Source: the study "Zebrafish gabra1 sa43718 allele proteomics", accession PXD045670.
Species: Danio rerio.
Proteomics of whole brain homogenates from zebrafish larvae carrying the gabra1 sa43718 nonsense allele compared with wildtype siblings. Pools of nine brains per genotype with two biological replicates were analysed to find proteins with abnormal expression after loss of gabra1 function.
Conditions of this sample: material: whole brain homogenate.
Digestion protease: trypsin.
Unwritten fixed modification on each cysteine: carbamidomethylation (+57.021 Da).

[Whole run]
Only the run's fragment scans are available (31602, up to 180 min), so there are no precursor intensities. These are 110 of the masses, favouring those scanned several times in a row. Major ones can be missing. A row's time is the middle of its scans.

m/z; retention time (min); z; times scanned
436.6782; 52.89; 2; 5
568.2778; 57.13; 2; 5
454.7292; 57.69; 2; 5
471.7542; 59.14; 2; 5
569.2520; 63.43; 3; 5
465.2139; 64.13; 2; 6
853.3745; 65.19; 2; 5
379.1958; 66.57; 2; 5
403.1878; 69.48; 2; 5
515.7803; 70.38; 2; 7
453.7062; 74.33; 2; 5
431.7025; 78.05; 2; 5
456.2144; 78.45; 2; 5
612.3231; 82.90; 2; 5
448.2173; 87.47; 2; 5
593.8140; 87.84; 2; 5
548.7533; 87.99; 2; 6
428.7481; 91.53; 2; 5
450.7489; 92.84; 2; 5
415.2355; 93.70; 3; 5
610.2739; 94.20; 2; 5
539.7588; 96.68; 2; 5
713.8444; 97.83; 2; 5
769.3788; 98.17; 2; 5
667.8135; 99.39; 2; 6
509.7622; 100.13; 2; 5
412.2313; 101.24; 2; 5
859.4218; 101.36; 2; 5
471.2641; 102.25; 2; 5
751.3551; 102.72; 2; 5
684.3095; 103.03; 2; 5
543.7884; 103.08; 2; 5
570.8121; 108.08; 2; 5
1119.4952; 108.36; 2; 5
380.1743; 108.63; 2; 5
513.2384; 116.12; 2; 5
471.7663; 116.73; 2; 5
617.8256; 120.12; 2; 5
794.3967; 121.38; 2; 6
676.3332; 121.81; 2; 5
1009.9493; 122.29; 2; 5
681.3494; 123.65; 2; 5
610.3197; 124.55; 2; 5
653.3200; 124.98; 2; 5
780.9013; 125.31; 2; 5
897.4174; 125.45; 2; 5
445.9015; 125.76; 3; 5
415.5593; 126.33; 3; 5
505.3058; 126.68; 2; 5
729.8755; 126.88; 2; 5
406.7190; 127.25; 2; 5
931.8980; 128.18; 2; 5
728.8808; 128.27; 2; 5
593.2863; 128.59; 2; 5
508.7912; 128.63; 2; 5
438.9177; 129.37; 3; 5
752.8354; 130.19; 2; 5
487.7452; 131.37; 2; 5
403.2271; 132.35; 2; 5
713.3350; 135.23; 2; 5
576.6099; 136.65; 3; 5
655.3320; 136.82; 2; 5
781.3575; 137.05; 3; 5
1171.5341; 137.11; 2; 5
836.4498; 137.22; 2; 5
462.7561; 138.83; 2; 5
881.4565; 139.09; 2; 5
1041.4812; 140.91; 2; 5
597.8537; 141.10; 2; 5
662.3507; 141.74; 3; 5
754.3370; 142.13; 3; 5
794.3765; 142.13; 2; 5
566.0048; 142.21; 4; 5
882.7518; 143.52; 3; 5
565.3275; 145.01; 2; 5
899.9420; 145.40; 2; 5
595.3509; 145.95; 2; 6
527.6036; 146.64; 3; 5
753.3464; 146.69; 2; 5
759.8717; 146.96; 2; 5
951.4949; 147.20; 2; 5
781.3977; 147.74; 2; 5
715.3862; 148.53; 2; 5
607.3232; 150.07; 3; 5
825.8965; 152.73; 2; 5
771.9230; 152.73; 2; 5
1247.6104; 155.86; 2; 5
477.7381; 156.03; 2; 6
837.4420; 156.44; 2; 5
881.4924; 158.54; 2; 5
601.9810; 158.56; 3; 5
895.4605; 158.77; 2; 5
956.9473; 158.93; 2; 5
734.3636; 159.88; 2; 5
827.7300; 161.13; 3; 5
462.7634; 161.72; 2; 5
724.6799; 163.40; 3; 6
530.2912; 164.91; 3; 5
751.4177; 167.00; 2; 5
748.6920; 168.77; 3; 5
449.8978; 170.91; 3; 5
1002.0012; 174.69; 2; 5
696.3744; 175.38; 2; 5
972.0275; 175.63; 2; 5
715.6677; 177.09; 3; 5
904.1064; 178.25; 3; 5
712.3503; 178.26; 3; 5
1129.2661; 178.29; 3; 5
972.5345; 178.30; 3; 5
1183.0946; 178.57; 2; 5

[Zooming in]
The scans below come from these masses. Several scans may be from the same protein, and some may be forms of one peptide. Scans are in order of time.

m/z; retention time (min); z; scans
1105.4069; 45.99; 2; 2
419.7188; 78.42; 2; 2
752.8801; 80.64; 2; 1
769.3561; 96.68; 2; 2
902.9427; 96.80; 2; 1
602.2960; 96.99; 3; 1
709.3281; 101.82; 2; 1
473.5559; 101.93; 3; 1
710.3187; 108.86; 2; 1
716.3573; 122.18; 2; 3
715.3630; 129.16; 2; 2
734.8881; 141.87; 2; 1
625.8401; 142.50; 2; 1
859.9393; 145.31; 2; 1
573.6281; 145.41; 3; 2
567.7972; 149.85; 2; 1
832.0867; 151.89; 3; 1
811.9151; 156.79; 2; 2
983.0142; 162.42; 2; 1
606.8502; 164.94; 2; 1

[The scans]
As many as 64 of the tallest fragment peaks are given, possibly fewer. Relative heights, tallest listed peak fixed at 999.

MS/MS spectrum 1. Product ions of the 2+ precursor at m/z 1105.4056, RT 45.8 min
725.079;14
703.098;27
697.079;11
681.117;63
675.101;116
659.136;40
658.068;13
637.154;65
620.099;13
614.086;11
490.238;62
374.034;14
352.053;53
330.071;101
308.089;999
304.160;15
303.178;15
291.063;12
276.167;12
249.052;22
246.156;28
First choice: SDDESEPDEDDEVGEEEER 0.25
From: Ceramide synthase 4a (cers4a, Q90YY6), if the peptide is right
Matched peaks:
304.160  y(2)

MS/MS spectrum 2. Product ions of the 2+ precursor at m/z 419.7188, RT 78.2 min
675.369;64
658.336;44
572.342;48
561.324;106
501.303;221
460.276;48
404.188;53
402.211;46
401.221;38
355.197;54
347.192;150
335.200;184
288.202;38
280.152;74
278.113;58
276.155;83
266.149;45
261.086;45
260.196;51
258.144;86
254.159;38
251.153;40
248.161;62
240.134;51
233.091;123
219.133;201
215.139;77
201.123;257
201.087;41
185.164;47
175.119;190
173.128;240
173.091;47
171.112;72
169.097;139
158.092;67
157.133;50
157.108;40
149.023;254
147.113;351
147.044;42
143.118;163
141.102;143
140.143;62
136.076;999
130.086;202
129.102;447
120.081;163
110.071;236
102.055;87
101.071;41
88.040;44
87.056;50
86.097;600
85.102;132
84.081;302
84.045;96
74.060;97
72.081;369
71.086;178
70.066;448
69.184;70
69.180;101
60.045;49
First choice: YNTLAEK 0.99
From: Low density lipoprotein receptor-related protein associated protein 1 (lrpap1, Q7ZW96)
Matched peaks:
147.113  y(1)
276.155  y(2)
347.192  y(3)
460.276  y(4)
561.324  y(5)
675.369  y(6)
278.113  b(2)
129.102  y(1)-H2O
130.086  y(1)-NH3
258.144  y(2)-H2O
658.336  y(6)-NH3
261.086  b(2)-NH3
74.060  immonium T
84.045  immonium E-H2O
84.081  immonium K-NH3
86.097  immonium L/I
87.056  immonium N
102.055  immonium E
136.076  immonium Y

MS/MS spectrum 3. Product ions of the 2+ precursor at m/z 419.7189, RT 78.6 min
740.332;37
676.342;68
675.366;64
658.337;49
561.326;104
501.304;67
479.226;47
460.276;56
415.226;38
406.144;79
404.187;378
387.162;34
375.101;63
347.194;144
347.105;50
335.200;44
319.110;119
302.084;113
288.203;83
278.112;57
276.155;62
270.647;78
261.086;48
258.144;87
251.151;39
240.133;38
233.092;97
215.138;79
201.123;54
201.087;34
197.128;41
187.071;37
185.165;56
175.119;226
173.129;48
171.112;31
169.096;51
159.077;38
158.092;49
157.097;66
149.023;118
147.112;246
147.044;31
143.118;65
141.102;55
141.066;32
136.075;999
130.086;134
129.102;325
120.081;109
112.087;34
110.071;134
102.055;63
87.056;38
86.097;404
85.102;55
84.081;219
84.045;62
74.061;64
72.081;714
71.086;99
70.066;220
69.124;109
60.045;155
Same precursor as scan 2 and at about the same time. Recurring here: that scan's b(2), y(1), y(2), y(3), y(4), y(5) and y(6).
First choice: YNTLAEK 0.99
From: Low density lipoprotein receptor-related protein associated protein 1 (lrpap1, Q7ZW96)
Matched peaks:
147.112  y(1)
276.155  y(2)
347.194  y(3)
460.276  y(4)
561.326  y(5)
675.366  y(6)
278.112  b(2)
129.102  y(1)-H2O
130.086  y(1)-NH3
258.144  y(2)-H2O
658.337  y(6)-NH3
261.086  b(2)-NH3
74.061  immonium T
84.045  immonium E-H2O
84.081  immonium K-NH3
86.097  immonium L/I
87.056  immonium N
102.055  immonium E
136.075  immonium Y

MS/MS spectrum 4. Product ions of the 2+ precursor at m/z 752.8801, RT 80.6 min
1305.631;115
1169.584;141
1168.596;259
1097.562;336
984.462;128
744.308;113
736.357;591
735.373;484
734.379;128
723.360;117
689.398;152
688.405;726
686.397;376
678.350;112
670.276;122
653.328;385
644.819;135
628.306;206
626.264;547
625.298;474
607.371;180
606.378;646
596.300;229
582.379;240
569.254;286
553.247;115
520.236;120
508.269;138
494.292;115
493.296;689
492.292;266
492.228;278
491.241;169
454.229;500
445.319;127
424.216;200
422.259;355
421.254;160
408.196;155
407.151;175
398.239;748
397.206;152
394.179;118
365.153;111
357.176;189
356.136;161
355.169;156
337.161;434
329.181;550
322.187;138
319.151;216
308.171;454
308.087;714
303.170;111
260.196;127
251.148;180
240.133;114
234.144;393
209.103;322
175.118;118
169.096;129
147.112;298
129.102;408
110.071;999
First choice: AQHALNELHTQDK 0.99
From: E3 ubiquitin-protein ligase UBR4 isoform X1 (ubr4, A0AC58IL79)
Matched peaks:
147.112  y(1)
491.241  y(4)
628.306  y(5)
984.462  y(8)
1097.562  y(9)
1168.596  y(10)
1305.631  y(11)
653.328  y(11)++
337.161  b(3)
408.196  b(4)
129.102  y(1)-H2O
644.819  y(11)-NH3++
319.151  b(3)-H2O
322.187  internal-HAL
357.176  internal-LNE
110.071  immonium H

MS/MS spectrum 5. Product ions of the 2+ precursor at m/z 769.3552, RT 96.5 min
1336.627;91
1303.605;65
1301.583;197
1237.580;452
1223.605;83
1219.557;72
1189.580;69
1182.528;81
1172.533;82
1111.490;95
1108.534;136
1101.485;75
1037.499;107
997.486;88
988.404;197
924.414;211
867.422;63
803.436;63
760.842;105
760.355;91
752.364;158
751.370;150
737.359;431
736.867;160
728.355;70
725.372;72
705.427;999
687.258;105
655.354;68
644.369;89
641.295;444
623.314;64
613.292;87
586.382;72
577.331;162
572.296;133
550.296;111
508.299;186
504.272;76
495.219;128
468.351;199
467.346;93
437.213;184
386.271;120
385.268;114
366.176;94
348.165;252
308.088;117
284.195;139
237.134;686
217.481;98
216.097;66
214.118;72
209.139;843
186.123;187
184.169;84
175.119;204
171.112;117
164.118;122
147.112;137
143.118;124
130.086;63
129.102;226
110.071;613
First choice: HVEALGDEDHIM(+15.99)R 0.99
From: Low density lipoprotein receptor-related protein associated protein 1 (lrpap1, Q7ZW96)
Matched peaks:
175.119  y(1)
572.296  y(4)
988.404  y(8)
1172.533  y(10)
1301.583  y(11)
237.134  b(2)
366.176  b(3)
437.213  b(4)
550.296  b(5)
508.299  y(4)-CH4SO
752.364  y(6)-CH4SO
924.414  y(8)-CH4SO
1037.499  y(9)-CH4SO
1108.534  y(10)-CH4SO
1237.580  y(11)-CH4SO
348.165  b(3)-H2O
209.139  a(2)
737.359  precursor-CH4SO++
760.355  precursor-H2O++
760.842  precursor-NH3++
495.219  internal-EDHI
110.071  immonium H

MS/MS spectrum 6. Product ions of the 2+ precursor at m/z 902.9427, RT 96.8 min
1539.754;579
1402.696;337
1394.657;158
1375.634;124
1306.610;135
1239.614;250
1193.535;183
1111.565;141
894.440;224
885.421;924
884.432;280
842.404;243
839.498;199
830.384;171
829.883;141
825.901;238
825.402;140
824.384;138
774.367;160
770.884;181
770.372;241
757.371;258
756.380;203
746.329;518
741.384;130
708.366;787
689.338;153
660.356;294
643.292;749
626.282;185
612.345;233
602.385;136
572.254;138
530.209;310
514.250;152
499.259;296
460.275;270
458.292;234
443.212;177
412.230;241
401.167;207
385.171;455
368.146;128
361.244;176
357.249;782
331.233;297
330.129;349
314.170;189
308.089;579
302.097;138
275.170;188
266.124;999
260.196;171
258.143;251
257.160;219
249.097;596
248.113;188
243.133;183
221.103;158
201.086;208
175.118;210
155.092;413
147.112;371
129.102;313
First choice: HQHYQEQLELSHQK 0.99
From: Low density lipoprotein receptor-related protein associated protein 1 (lrpap1, Q7ZW96)
Matched peaks:
147.112  y(1)
275.170  y(2)
412.230  y(3)
499.259  y(4)
612.345  y(5)
741.384  y(6)
1111.565  y(9)
1239.614  y(10)
1402.696  y(11)
1539.754  y(12)
770.372  y(12)++
266.124  b(2)
1193.535  b(9)
1306.610  b(10)
829.883  b(13)++
129.102  y(1)-H2O
257.160  y(2)-H2O
258.143  y(2)-NH3
825.402  y(13)-H2O++
825.901  y(13)-NH3++
248.113  b(2)-H2O
249.097  b(2)-NH3
385.171  b(3)-H2O
1375.634  b(11)-H2O
830.384  b(13)++ iso1

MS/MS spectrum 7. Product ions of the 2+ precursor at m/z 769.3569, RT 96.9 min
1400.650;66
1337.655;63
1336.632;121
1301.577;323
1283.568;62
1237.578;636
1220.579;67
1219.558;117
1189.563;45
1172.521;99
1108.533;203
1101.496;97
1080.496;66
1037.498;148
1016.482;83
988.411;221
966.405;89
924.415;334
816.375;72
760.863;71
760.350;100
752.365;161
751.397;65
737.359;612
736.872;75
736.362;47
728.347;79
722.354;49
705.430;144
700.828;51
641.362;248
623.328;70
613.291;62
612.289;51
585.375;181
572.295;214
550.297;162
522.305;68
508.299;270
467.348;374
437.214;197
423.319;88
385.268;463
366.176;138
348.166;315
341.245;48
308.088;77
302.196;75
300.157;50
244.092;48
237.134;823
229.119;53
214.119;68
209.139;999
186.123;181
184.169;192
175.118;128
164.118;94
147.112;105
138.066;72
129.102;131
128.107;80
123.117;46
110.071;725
Same precursor as scan 5 and at about the same time. Recurring here: that scan's b(3), b(4), b(5), y(1), y(4), y(8), y(10) and y(11).
First choice: HVEALGDEDHIM(+15.99)R 0.99
From: Low density lipoprotein receptor-related protein associated protein 1 (lrpap1, Q7ZW96)
Matched peaks:
175.118  y(1)
572.295  y(4)
816.375  y(6)
988.411  y(8)
1101.496  y(9)
1172.521  y(10)
1301.577  y(11)
1400.650  y(12)
700.828  y(12)++
237.134  b(2)
366.176  b(3)
437.214  b(4)
550.297  b(5)
722.354  b(7)
966.405  b(9)
508.299  y(4)-CH4SO
623.328  y(5)-CH4SO
752.365  y(6)-CH4SO
924.415  y(8)-CH4SO
1037.498  y(9)-CH4SO
1108.533  y(10)-CH4SO
1237.578  y(11)-CH4SO
1283.568  y(11)-H2O
348.166  b(3)-H2O
209.139  a(2)
522.305  a(5)
737.359  precursor-CH4SO++
760.350  precursor-H2O++
229.119  internal-VE
300.157  internal-VEA
110.071  immonium H

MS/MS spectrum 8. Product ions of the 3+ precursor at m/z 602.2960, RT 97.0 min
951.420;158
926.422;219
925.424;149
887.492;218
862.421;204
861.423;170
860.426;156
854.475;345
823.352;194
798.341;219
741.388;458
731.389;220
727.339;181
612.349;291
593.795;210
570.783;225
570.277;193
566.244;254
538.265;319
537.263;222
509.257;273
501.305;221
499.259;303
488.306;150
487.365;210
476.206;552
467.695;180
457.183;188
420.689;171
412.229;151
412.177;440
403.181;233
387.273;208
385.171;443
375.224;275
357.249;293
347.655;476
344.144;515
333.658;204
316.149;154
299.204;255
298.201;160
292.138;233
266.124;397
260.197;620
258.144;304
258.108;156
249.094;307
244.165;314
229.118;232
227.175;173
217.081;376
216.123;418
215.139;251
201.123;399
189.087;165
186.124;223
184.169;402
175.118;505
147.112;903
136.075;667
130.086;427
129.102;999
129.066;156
The same neutral mass as scan 6, in a different charge state and at about the same time. Recurring here: scan 6's b(2), y(1), y(3), y(4), y(5) and y(6).
First choice: HQHYQEQLELSHQK 0.99
From: Low density lipoprotein receptor-related protein associated protein 1 (lrpap1, Q7ZW96)
Matched peaks:
147.112  y(1)
412.229  y(3)
499.259  y(4)
612.349  y(5)
741.388  y(6)
854.475  y(7)
266.124  b(2)
403.181  b(3)
566.244  b(4)
347.655  b(5)++
823.352  b(6)
412.177  b(6)++
951.420  b(7)
476.206  b(7)++
129.102  y(1)-H2O
130.086  y(1)-NH3
258.144  y(2)-NH3
249.094  b(2)-NH3
385.171  b(3)-H2O
467.695  b(7)-NH3++
136.075  immonium Y

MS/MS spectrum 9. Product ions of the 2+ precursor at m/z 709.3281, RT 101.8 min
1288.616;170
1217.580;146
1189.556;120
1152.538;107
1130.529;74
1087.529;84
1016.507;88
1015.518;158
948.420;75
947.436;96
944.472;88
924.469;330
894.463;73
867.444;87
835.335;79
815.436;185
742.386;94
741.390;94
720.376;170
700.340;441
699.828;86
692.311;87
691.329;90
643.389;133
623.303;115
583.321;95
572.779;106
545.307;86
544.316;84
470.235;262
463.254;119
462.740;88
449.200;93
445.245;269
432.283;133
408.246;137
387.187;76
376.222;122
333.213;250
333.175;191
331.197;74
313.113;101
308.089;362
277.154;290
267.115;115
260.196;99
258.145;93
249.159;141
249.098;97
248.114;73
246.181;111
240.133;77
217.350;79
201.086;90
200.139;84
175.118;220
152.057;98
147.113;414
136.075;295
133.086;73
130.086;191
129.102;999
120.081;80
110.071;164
First choice: GDTGYGFHLHGEK 0.99
From: Na(+)/H(+) exchange regulatory cofactor NHE-RF (nherf1a, Q7ZVX1)
Matched peaks:
147.113  y(1)
333.175  y(3)
470.235  y(4)
583.321  y(5)
720.376  y(6)
867.444  y(7)
924.469  y(8)
462.740  y(8)++
1087.529  y(9)
572.779  y(10)++
623.303  y(11)++
835.335  b(8)
948.420  b(9)
129.102  y(1)-H2O
130.086  y(1)-NH3
258.145  y(2)-H2O
313.113  b(4)-H2O
110.071  immonium H
120.081  immonium F
136.075  immonium Y

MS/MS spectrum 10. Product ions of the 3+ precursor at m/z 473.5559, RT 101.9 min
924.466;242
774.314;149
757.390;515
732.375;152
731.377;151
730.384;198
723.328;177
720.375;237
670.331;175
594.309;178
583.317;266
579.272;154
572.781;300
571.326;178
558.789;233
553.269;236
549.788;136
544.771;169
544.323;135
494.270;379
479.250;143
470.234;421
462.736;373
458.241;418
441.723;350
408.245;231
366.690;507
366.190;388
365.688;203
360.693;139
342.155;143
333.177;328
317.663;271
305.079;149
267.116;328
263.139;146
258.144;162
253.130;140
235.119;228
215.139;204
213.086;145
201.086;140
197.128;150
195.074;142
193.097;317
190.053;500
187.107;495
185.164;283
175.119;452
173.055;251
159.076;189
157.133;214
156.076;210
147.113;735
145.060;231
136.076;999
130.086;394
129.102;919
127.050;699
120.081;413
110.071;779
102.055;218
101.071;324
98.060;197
First choice: GDTGYGFHLHGEK with an M+1 precursor 0.99
From: Na(+)/H(+) exchange regulatory cofactor NHE-RF (nherf1a, Q7ZVX1)
Matched peaks:
147.113  y(1)
333.177  y(3)
470.234  y(4)
583.317  y(5)
720.375  y(6)
360.693  y(6)++
924.466  y(8)
462.736  y(8)++
572.781  y(10)++
173.055  b(2)
129.102  y(1)-H2O
130.086  y(1)-NH3
258.144  y(2)-H2O
145.060  a(2)
342.155  internal-GFH
102.055  immonium E
110.071  immonium H
120.081  immonium F
136.076  immonium Y

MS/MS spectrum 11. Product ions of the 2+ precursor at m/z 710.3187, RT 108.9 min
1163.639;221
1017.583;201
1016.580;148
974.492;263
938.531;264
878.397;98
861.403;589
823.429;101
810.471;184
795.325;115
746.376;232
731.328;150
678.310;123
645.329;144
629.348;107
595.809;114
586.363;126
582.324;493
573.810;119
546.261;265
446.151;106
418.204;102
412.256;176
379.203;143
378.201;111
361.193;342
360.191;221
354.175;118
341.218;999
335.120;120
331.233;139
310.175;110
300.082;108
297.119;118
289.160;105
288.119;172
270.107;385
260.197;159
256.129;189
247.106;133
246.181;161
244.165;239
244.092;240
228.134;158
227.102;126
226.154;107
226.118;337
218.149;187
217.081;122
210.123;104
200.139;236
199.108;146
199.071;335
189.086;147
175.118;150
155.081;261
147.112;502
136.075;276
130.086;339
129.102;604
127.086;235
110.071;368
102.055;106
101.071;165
First choice: DSDQLDTVQENR 0.90
From: E3 ubiquitin-protein ligase UBR4 isoform X1 (ubr4, A0AC58IL79)
Matched peaks:
175.118  y(1)
289.160  y(2)
418.204  y(3)
546.261  y(4)
645.329  y(5)
746.376  y(6)
861.403  y(7)
974.492  y(8)
446.151  b(4)
300.082  b(3)-H2O
101.071  immonium Q
102.055  immonium E
Probable co-eluting peptide: GPTPQQTPTVAPPK, charge 2, m/z 709.89; its peaks: y(1) 147.112, b(2) 155.081, y(2) 244.165, b(3) 256.129, y(3) 341.218, y(4) 412.256, y(8) 810.471, y(9) 938.531, y(11) 1163.639

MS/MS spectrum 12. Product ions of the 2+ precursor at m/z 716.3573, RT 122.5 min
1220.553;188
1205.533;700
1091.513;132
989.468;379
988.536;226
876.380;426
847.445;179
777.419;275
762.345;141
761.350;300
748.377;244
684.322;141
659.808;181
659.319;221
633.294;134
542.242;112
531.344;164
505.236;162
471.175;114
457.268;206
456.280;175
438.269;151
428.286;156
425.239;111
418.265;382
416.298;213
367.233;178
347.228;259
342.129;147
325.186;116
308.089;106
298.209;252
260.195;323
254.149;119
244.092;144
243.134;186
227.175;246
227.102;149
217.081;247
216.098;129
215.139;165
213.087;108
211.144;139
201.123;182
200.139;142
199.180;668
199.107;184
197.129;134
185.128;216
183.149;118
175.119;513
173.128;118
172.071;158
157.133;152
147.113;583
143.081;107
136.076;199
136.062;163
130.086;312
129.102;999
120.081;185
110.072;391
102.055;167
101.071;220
First choice: LLSELDQQSNER 0.99
From: Double-stranded RNA-binding protein Staufen homolog 1 isoform X1 (stau1, A0AC58JQK6)
Matched peaks:
175.119  y(1)
505.236  y(4)
633.294  y(5)
761.350  y(6)
876.380  y(7)
989.468  y(8)
1205.533  y(10)
659.808  y(11)++
227.175  b(2)
425.239  b(4)-H2O
199.180  a(2)
101.071  immonium Q
102.055  immonium E

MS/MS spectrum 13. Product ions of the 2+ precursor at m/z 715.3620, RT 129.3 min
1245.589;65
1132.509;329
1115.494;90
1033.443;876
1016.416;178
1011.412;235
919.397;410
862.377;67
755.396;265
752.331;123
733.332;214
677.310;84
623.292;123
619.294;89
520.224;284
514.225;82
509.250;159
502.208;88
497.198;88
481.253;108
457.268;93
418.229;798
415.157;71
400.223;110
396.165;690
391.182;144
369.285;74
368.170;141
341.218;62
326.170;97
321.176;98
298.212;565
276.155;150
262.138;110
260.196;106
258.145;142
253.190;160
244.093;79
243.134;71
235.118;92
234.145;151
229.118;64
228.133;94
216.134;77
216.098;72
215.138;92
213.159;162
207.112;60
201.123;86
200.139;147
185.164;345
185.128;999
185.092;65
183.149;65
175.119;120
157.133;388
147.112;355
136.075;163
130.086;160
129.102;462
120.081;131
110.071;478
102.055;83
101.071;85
First choice: LALVNGENVEDEK 0.99
From: Na(+)/H(+) exchange regulatory cofactor NHE-RF (nherf1a, Q7ZVX1)
Matched peaks:
147.112  y(1)
276.155  y(2)
391.182  y(3)
520.224  y(4)
619.294  y(5)
733.332  y(6)
862.377  y(7)
919.397  y(8)
1033.443  y(9)
1132.509  y(10)
1245.589  y(11)
185.128  b(2)
298.212  b(3)
129.102  y(1)-H2O
130.086  y(1)-NH3
258.145  y(2)-H2O
502.208  y(4)-H2O
1016.416  y(9)-NH3
157.133  a(2)
185.164  internal-LV-CO
201.123  internal-VE-CO
213.159  internal-LV
216.098  internal-EN-CO
229.118  internal-VE
244.093  internal-EN
415.157  internal-NGEN
102.055  immonium E

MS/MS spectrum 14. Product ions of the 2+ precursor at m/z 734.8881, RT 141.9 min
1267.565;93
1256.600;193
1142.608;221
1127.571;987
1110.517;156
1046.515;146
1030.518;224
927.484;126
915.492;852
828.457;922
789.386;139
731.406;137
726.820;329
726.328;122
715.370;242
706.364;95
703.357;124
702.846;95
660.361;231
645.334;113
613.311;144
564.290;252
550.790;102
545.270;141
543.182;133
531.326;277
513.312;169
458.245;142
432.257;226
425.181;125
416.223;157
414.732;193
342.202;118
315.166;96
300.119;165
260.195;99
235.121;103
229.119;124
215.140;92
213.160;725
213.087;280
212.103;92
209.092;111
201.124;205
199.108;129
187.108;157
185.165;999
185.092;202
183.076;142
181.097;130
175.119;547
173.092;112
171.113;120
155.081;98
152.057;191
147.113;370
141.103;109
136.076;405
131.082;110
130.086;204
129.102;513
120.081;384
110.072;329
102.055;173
First choice: LVEPDSPAEVSGLR 0.99
From: a variant or close relative of Na(+)/H(+) exchange regulatory cofactor NHE-RF (nherf1a, Q7ZVX1)
Matched peaks:
175.119  y(1)
432.257  y(4)
531.326  y(5)
660.361  y(6)
731.406  y(7)
828.457  y(8)
414.732  y(8)++
915.492  y(9)
458.245  y(9)++
1030.518  y(10)
1127.571  y(11)
564.290  y(11)++
1256.600  y(12)
213.160  b(2)
342.202  b(3)
513.312  y(5)-H2O
185.165  a(2)
171.113  internal-GL
185.092  internal-SP
187.108  internal-VS
201.124  internal-VE-CO
213.087  internal-PD
229.119  internal-VE
300.119  internal-PDS
102.055  immonium E

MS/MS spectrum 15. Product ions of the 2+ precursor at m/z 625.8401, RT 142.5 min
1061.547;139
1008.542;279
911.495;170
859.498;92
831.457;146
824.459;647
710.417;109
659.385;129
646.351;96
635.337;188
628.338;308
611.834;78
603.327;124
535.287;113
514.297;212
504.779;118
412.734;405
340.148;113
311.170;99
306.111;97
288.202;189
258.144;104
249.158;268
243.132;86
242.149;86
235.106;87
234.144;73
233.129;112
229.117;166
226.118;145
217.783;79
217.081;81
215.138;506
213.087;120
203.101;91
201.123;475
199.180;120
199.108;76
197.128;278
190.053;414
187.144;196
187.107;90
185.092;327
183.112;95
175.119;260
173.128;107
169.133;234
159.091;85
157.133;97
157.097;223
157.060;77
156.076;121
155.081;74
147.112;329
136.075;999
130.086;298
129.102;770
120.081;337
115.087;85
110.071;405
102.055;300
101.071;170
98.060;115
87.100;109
First choice: ELPSPVNPELR 0.99
From: E3 ubiquitin-protein ligase UBR4 isoform X1 (ubr4, A0AC58IL79)
Matched peaks:
175.119  y(1)
288.202  y(2)
514.297  y(4)
628.338  y(5)
824.459  y(7)
412.734  y(7)++
911.495  y(8)
1008.542  y(9)
504.779  y(9)++
243.132  b(2)
102.055  a(1)
215.138  a(2)
311.170  internal-PVN

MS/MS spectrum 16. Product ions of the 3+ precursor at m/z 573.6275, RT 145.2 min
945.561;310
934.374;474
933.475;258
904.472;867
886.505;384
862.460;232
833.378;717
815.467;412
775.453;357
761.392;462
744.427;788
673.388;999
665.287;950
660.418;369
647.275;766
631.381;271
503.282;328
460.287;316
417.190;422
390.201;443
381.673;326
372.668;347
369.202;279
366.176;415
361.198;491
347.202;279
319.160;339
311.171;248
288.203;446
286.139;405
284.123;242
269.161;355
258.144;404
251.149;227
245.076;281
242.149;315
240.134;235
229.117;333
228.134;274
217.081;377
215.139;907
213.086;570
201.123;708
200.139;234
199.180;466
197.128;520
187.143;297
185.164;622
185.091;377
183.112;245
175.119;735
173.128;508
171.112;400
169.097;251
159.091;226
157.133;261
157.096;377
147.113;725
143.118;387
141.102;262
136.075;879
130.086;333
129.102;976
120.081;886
First choice: HVEPDSPAAAAGLLAGDK 0.99
From: Na(+)/H(+) exchange regulatory cofactor NHE-RF (nherf1a, Q7ZVX1)
Matched peaks:
147.113  y(1)
319.160  y(3)
390.201  y(4)
503.282  y(5)
673.388  y(7)
744.427  y(8)
815.467  y(9)
886.505  y(10)
366.176  b(3)
665.287  b(6)
381.673  b(7)++
833.378  b(8)
417.190  b(8)++
129.102  y(1)-H2O
130.086  y(1)-NH3
647.275  b(6)-H2O
372.668  b(7)-H2O++
240.134  internal-PAA
242.149  internal-AGL
311.171  internal-PAAA

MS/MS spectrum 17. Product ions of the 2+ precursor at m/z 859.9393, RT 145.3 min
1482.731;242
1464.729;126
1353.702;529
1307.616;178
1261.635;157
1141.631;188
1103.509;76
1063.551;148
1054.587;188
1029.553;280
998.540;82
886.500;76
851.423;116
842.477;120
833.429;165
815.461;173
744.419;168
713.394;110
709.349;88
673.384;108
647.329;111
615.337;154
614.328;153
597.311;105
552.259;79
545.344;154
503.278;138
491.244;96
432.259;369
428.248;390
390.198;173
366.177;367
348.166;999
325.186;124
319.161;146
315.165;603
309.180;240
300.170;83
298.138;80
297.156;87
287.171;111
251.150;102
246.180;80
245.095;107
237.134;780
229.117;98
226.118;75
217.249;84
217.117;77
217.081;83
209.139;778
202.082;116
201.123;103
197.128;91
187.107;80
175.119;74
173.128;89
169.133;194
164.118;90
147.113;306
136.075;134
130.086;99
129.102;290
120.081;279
The same neutral mass as scan 16, at another charge and at about the same time. The peaks in common include scan 16's y(1), y(3), y(4), y(5), y(7), y(8), y(9) and y(10).
First choice: HVEPDSPAAAAGLLAGDK 0.99
From: Na(+)/H(+) exchange regulatory cofactor NHE-RF (nherf1a, Q7ZVX1)
Matched peaks:
147.113  y(1)
319.161  y(3)
390.198  y(4)
503.278  y(5)
673.384  y(7)
744.419  y(8)
815.461  y(9)
886.500  y(10)
1054.587  y(12)
1353.702  y(15)
1482.731  y(16)
237.134  b(2)
366.177  b(3)
1103.509  b(12)
552.259  b(12)++
129.102  y(1)-H2O
130.086  y(1)-NH3
1464.729  y(16)-H2O
348.166  b(3)-H2O
209.139  a(2)
851.423  precursor-NH3++
201.123  internal-VE-CO
229.117  internal-VE

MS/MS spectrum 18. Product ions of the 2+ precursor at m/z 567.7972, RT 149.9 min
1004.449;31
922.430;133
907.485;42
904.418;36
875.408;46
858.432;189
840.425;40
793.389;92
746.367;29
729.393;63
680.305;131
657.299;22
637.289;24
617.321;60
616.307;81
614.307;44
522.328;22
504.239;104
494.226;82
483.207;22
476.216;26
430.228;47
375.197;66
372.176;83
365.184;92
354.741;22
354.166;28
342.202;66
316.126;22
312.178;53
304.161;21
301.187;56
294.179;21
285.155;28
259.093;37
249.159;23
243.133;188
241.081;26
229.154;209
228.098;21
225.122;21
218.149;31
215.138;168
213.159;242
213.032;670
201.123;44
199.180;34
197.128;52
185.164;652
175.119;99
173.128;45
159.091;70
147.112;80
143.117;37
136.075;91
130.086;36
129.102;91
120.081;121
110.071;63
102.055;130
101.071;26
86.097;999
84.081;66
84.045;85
First choice: VIELWEM(+15.99)AK 0.99
From: Low density lipoprotein receptor-related protein associated protein 1 (lrpap1, Q7ZW96)
Matched peaks:
147.112  y(1)
218.149  y(2)
365.184  y(3)
494.226  y(4)
680.305  y(5)
793.389  y(6)
922.430  y(7)
213.159  b(2)
342.202  b(3)
129.102  y(1)-H2O
130.086  y(1)-NH3
201.123  y(2)-NH3
301.187  y(3)-CH4SO
430.228  y(4)-CH4SO
476.216  y(4)-H2O
616.307  y(5)-CH4SO
729.393  y(6)-CH4SO
858.432  y(7)-CH4SO
904.418  y(7)-H2O
185.164  a(2)
215.138  internal-IE-CO
225.122  internal-IE-H2O
243.133  internal-IE
316.126  internal-WE
84.045  immonium E-H2O
84.081  immonium K-NH3
86.097  immonium L/I
102.055  immonium E
159.091  immonium W

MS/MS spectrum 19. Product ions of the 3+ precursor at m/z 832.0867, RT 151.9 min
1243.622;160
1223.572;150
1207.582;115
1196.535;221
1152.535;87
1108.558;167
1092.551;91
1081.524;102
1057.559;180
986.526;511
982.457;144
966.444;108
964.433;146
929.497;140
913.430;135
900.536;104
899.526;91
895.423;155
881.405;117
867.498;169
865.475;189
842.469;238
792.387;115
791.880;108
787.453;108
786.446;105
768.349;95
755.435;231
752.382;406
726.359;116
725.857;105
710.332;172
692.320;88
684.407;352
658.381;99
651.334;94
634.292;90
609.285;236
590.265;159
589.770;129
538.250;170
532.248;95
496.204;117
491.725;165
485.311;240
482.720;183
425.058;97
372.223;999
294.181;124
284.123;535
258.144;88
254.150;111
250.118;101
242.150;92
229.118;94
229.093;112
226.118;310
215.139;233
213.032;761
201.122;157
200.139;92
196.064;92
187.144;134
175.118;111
First choice: AVPGEPDLTGNTVDAAGSSAAQLPQK 0.90
From: Syndecan-3 isoform X1 (sdc3, A0AC58I1B6)
Matched peaks:
372.223  y(3)
485.311  y(4)
684.407  y(6)
755.435  y(7)
842.469  y(8)
929.497  y(9)
986.526  y(10)
1057.559  y(11)
1243.622  y(13)
1152.535  b(12)
258.144  y(2)-NH3
254.150  internal-VPG
284.123  internal-PGE
496.204  internal-PGEPD
609.285  internal-PGEPDL

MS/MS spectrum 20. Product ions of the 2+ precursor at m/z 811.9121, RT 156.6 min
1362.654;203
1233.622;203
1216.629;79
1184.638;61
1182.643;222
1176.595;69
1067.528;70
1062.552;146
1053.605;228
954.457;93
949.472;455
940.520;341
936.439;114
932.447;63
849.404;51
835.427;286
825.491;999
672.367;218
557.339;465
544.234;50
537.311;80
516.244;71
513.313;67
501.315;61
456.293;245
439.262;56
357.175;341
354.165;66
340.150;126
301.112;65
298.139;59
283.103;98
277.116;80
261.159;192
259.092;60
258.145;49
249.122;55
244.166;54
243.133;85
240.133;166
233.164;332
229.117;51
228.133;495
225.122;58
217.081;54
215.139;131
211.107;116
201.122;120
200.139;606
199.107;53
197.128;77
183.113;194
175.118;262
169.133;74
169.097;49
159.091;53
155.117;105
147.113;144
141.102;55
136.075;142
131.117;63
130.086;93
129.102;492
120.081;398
First choice: IFEGNLNYDTPALR 0.99
From: Neuropilin-1a (nrp1a, Q8QFX6)
Matched peaks:
175.118  y(1)
456.293  y(4)
557.339  y(5)
672.367  y(6)
835.427  y(7)
949.472  y(8)
1062.552  y(9)
1176.595  y(10)
1233.622  y(11)
1362.654  y(12)
261.159  b(2)
439.262  y(4)-NH3
932.447  y(8)-NH3
544.234  b(5)-NH3
233.164  a(2)
283.103  internal-EGN-H2O
301.112  internal-EGN
120.081  immonium F
136.075  immonium Y

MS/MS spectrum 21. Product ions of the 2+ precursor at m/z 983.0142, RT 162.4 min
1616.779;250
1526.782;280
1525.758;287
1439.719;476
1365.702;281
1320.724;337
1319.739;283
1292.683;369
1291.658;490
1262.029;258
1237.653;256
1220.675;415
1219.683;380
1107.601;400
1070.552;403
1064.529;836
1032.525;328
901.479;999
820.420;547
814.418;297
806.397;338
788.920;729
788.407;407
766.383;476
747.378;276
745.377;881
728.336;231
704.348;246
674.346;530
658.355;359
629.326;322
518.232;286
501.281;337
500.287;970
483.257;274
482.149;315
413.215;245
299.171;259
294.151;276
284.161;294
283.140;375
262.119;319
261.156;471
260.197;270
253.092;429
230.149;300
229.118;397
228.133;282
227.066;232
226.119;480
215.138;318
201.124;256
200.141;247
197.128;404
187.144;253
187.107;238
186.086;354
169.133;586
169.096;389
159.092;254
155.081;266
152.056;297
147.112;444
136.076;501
First choice: ATAPVSFNLYGVASSPAANK 0.90
From: BRO1 domain-containing protein BROX (brox, A3KQV2)
Matched peaks:
147.112  y(1)
261.156  y(2)
500.287  y(5)
745.377  y(8)
1525.758  y(15)
674.346  b(7)
788.407  b(8)
901.479  b(9)
1064.529  b(10)
1291.658  b(13)
483.257  y(5)-NH3
155.081  b(2)-H2O
226.119  b(3)-H2O
1616.779  b(17)-NH3
228.133  internal-GVA
284.161  internal-PVS
658.355  internal-PVSFNL
136.076  immonium Y

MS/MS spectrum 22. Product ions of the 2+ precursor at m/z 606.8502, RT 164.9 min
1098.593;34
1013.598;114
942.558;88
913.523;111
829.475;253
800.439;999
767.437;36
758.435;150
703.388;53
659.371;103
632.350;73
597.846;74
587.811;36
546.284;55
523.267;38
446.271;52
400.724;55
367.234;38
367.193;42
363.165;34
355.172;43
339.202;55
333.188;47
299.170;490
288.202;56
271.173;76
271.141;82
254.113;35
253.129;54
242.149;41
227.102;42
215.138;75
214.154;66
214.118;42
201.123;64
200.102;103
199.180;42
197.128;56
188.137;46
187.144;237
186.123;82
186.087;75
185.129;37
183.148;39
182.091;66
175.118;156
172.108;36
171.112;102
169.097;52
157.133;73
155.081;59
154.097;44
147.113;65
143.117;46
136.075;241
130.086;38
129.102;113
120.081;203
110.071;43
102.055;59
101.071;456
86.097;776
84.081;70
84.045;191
First choice: QAAIAVLEELR 0.99
From: Double-stranded RNA-binding protein Staufen homolog 1 isoform X1 (stau1, A0AC58JQK6)
Matched peaks:
175.118  y(1)
288.202  y(2)
546.284  y(4)
659.371  y(5)
758.435  y(6)
829.475  y(7)
942.558  y(8)
1013.598  y(9)
200.102  b(2)
271.141  b(3)
271.173  y(2)-NH3
182.091  b(2)-H2O
253.129  b(3)-H2O
254.113  b(3)-NH3
367.193  b(4)-NH3
101.071  a(1)
172.108  a(2)
597.846  precursor-H2O++
84.045  immonium E-H2O
86.097  immonium L/I
102.055  immonium E
Probable co-eluting peptide: LGQLPAWLGTR, charge 2, m/z 606.35; its peaks: b(2) 171.112, b(3) 299.170, y(3) 333.188, y(4) 446.271, y(5) 632.350, y(6) 703.388, y(7) 800.439, y(8) 913.523

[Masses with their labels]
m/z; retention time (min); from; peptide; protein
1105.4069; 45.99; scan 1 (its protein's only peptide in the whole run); SDDESEPDEDDEVGEEEER (only a guess); cers4a, if the peptide is right (rests on one peptide)
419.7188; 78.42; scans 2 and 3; YNTLAEK; lrpap1
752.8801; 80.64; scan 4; AQHALNELHTQDK; ubr4
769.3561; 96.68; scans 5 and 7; HVEALGDEDHIM(+15.99)R; lrpap1
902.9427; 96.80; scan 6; HQHYQEQLELSHQK; lrpap1
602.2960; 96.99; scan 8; HQHYQEQLELSHQK; lrpap1
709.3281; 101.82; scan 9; GDTGYGFHLHGEK; nherf1a
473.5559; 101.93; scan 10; GDTGYGFHLHGEK with an M+1 precursor; nherf1a
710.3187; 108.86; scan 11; DSDQLDTVQENR; ubr4
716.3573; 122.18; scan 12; LLSELDQQSNER; stau1
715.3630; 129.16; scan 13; LALVNGENVEDEK; nherf1a
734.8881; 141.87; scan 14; LVEPDSPAEVSGLR; a variant or close relative of nherf1a
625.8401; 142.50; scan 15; ELPSPVNPELR; ubr4
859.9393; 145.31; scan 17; HVEPDSPAAAAGLLAGDK; nherf1a
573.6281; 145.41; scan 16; HVEPDSPAAAAGLLAGDK; nherf1a
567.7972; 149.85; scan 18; VIELWEM(+15.99)AK; lrpap1
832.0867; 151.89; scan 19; AVPGEPDLTGNTVDAAGSSAAQLPQK; sdc3
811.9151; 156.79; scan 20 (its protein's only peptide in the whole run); IFEGNLNYDTPALR; nrp1a (rests on one peptide)
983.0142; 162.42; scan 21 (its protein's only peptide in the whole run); ATAPVSFNLYGVASSPAANK; brox (rests on one peptide)
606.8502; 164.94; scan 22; QAAIAVLEELR; stau1

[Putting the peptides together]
- Scans 2, 3, 5, 6, 7, 8 and 18: 4 peptides of Low density lipoprotein receptor-related protein associated protein 1 (lrpap1, Q7ZW96). These scans cover residues 229-237, 263-276, 279-291 and 296-302 of its 331 residues.
- Scans 4, 11 and 15: 3 peptides of E3 ubiquitin-protein ligase UBR4 isoform X1 (ubr4, A0AC58IL79). These scans cover residues 158-168, 1519-1530 and 1895-1907 of its 5240 residues.
- Scans 9, 10, 13, 14, 16 and 17: 4 peptides of Na(+)/H(+) exchange regulatory cofactor NHE-RF (nherf1a, Q7ZVX1) or of its close relatives.
- Scans 12 and 22: 2 peptides of Double-stranded RNA-binding protein Staufen homolog 1 isoform X1 (stau1, A0AC58JQK6). These scans cover residues 341-351 and 655-666 of its 731 residues.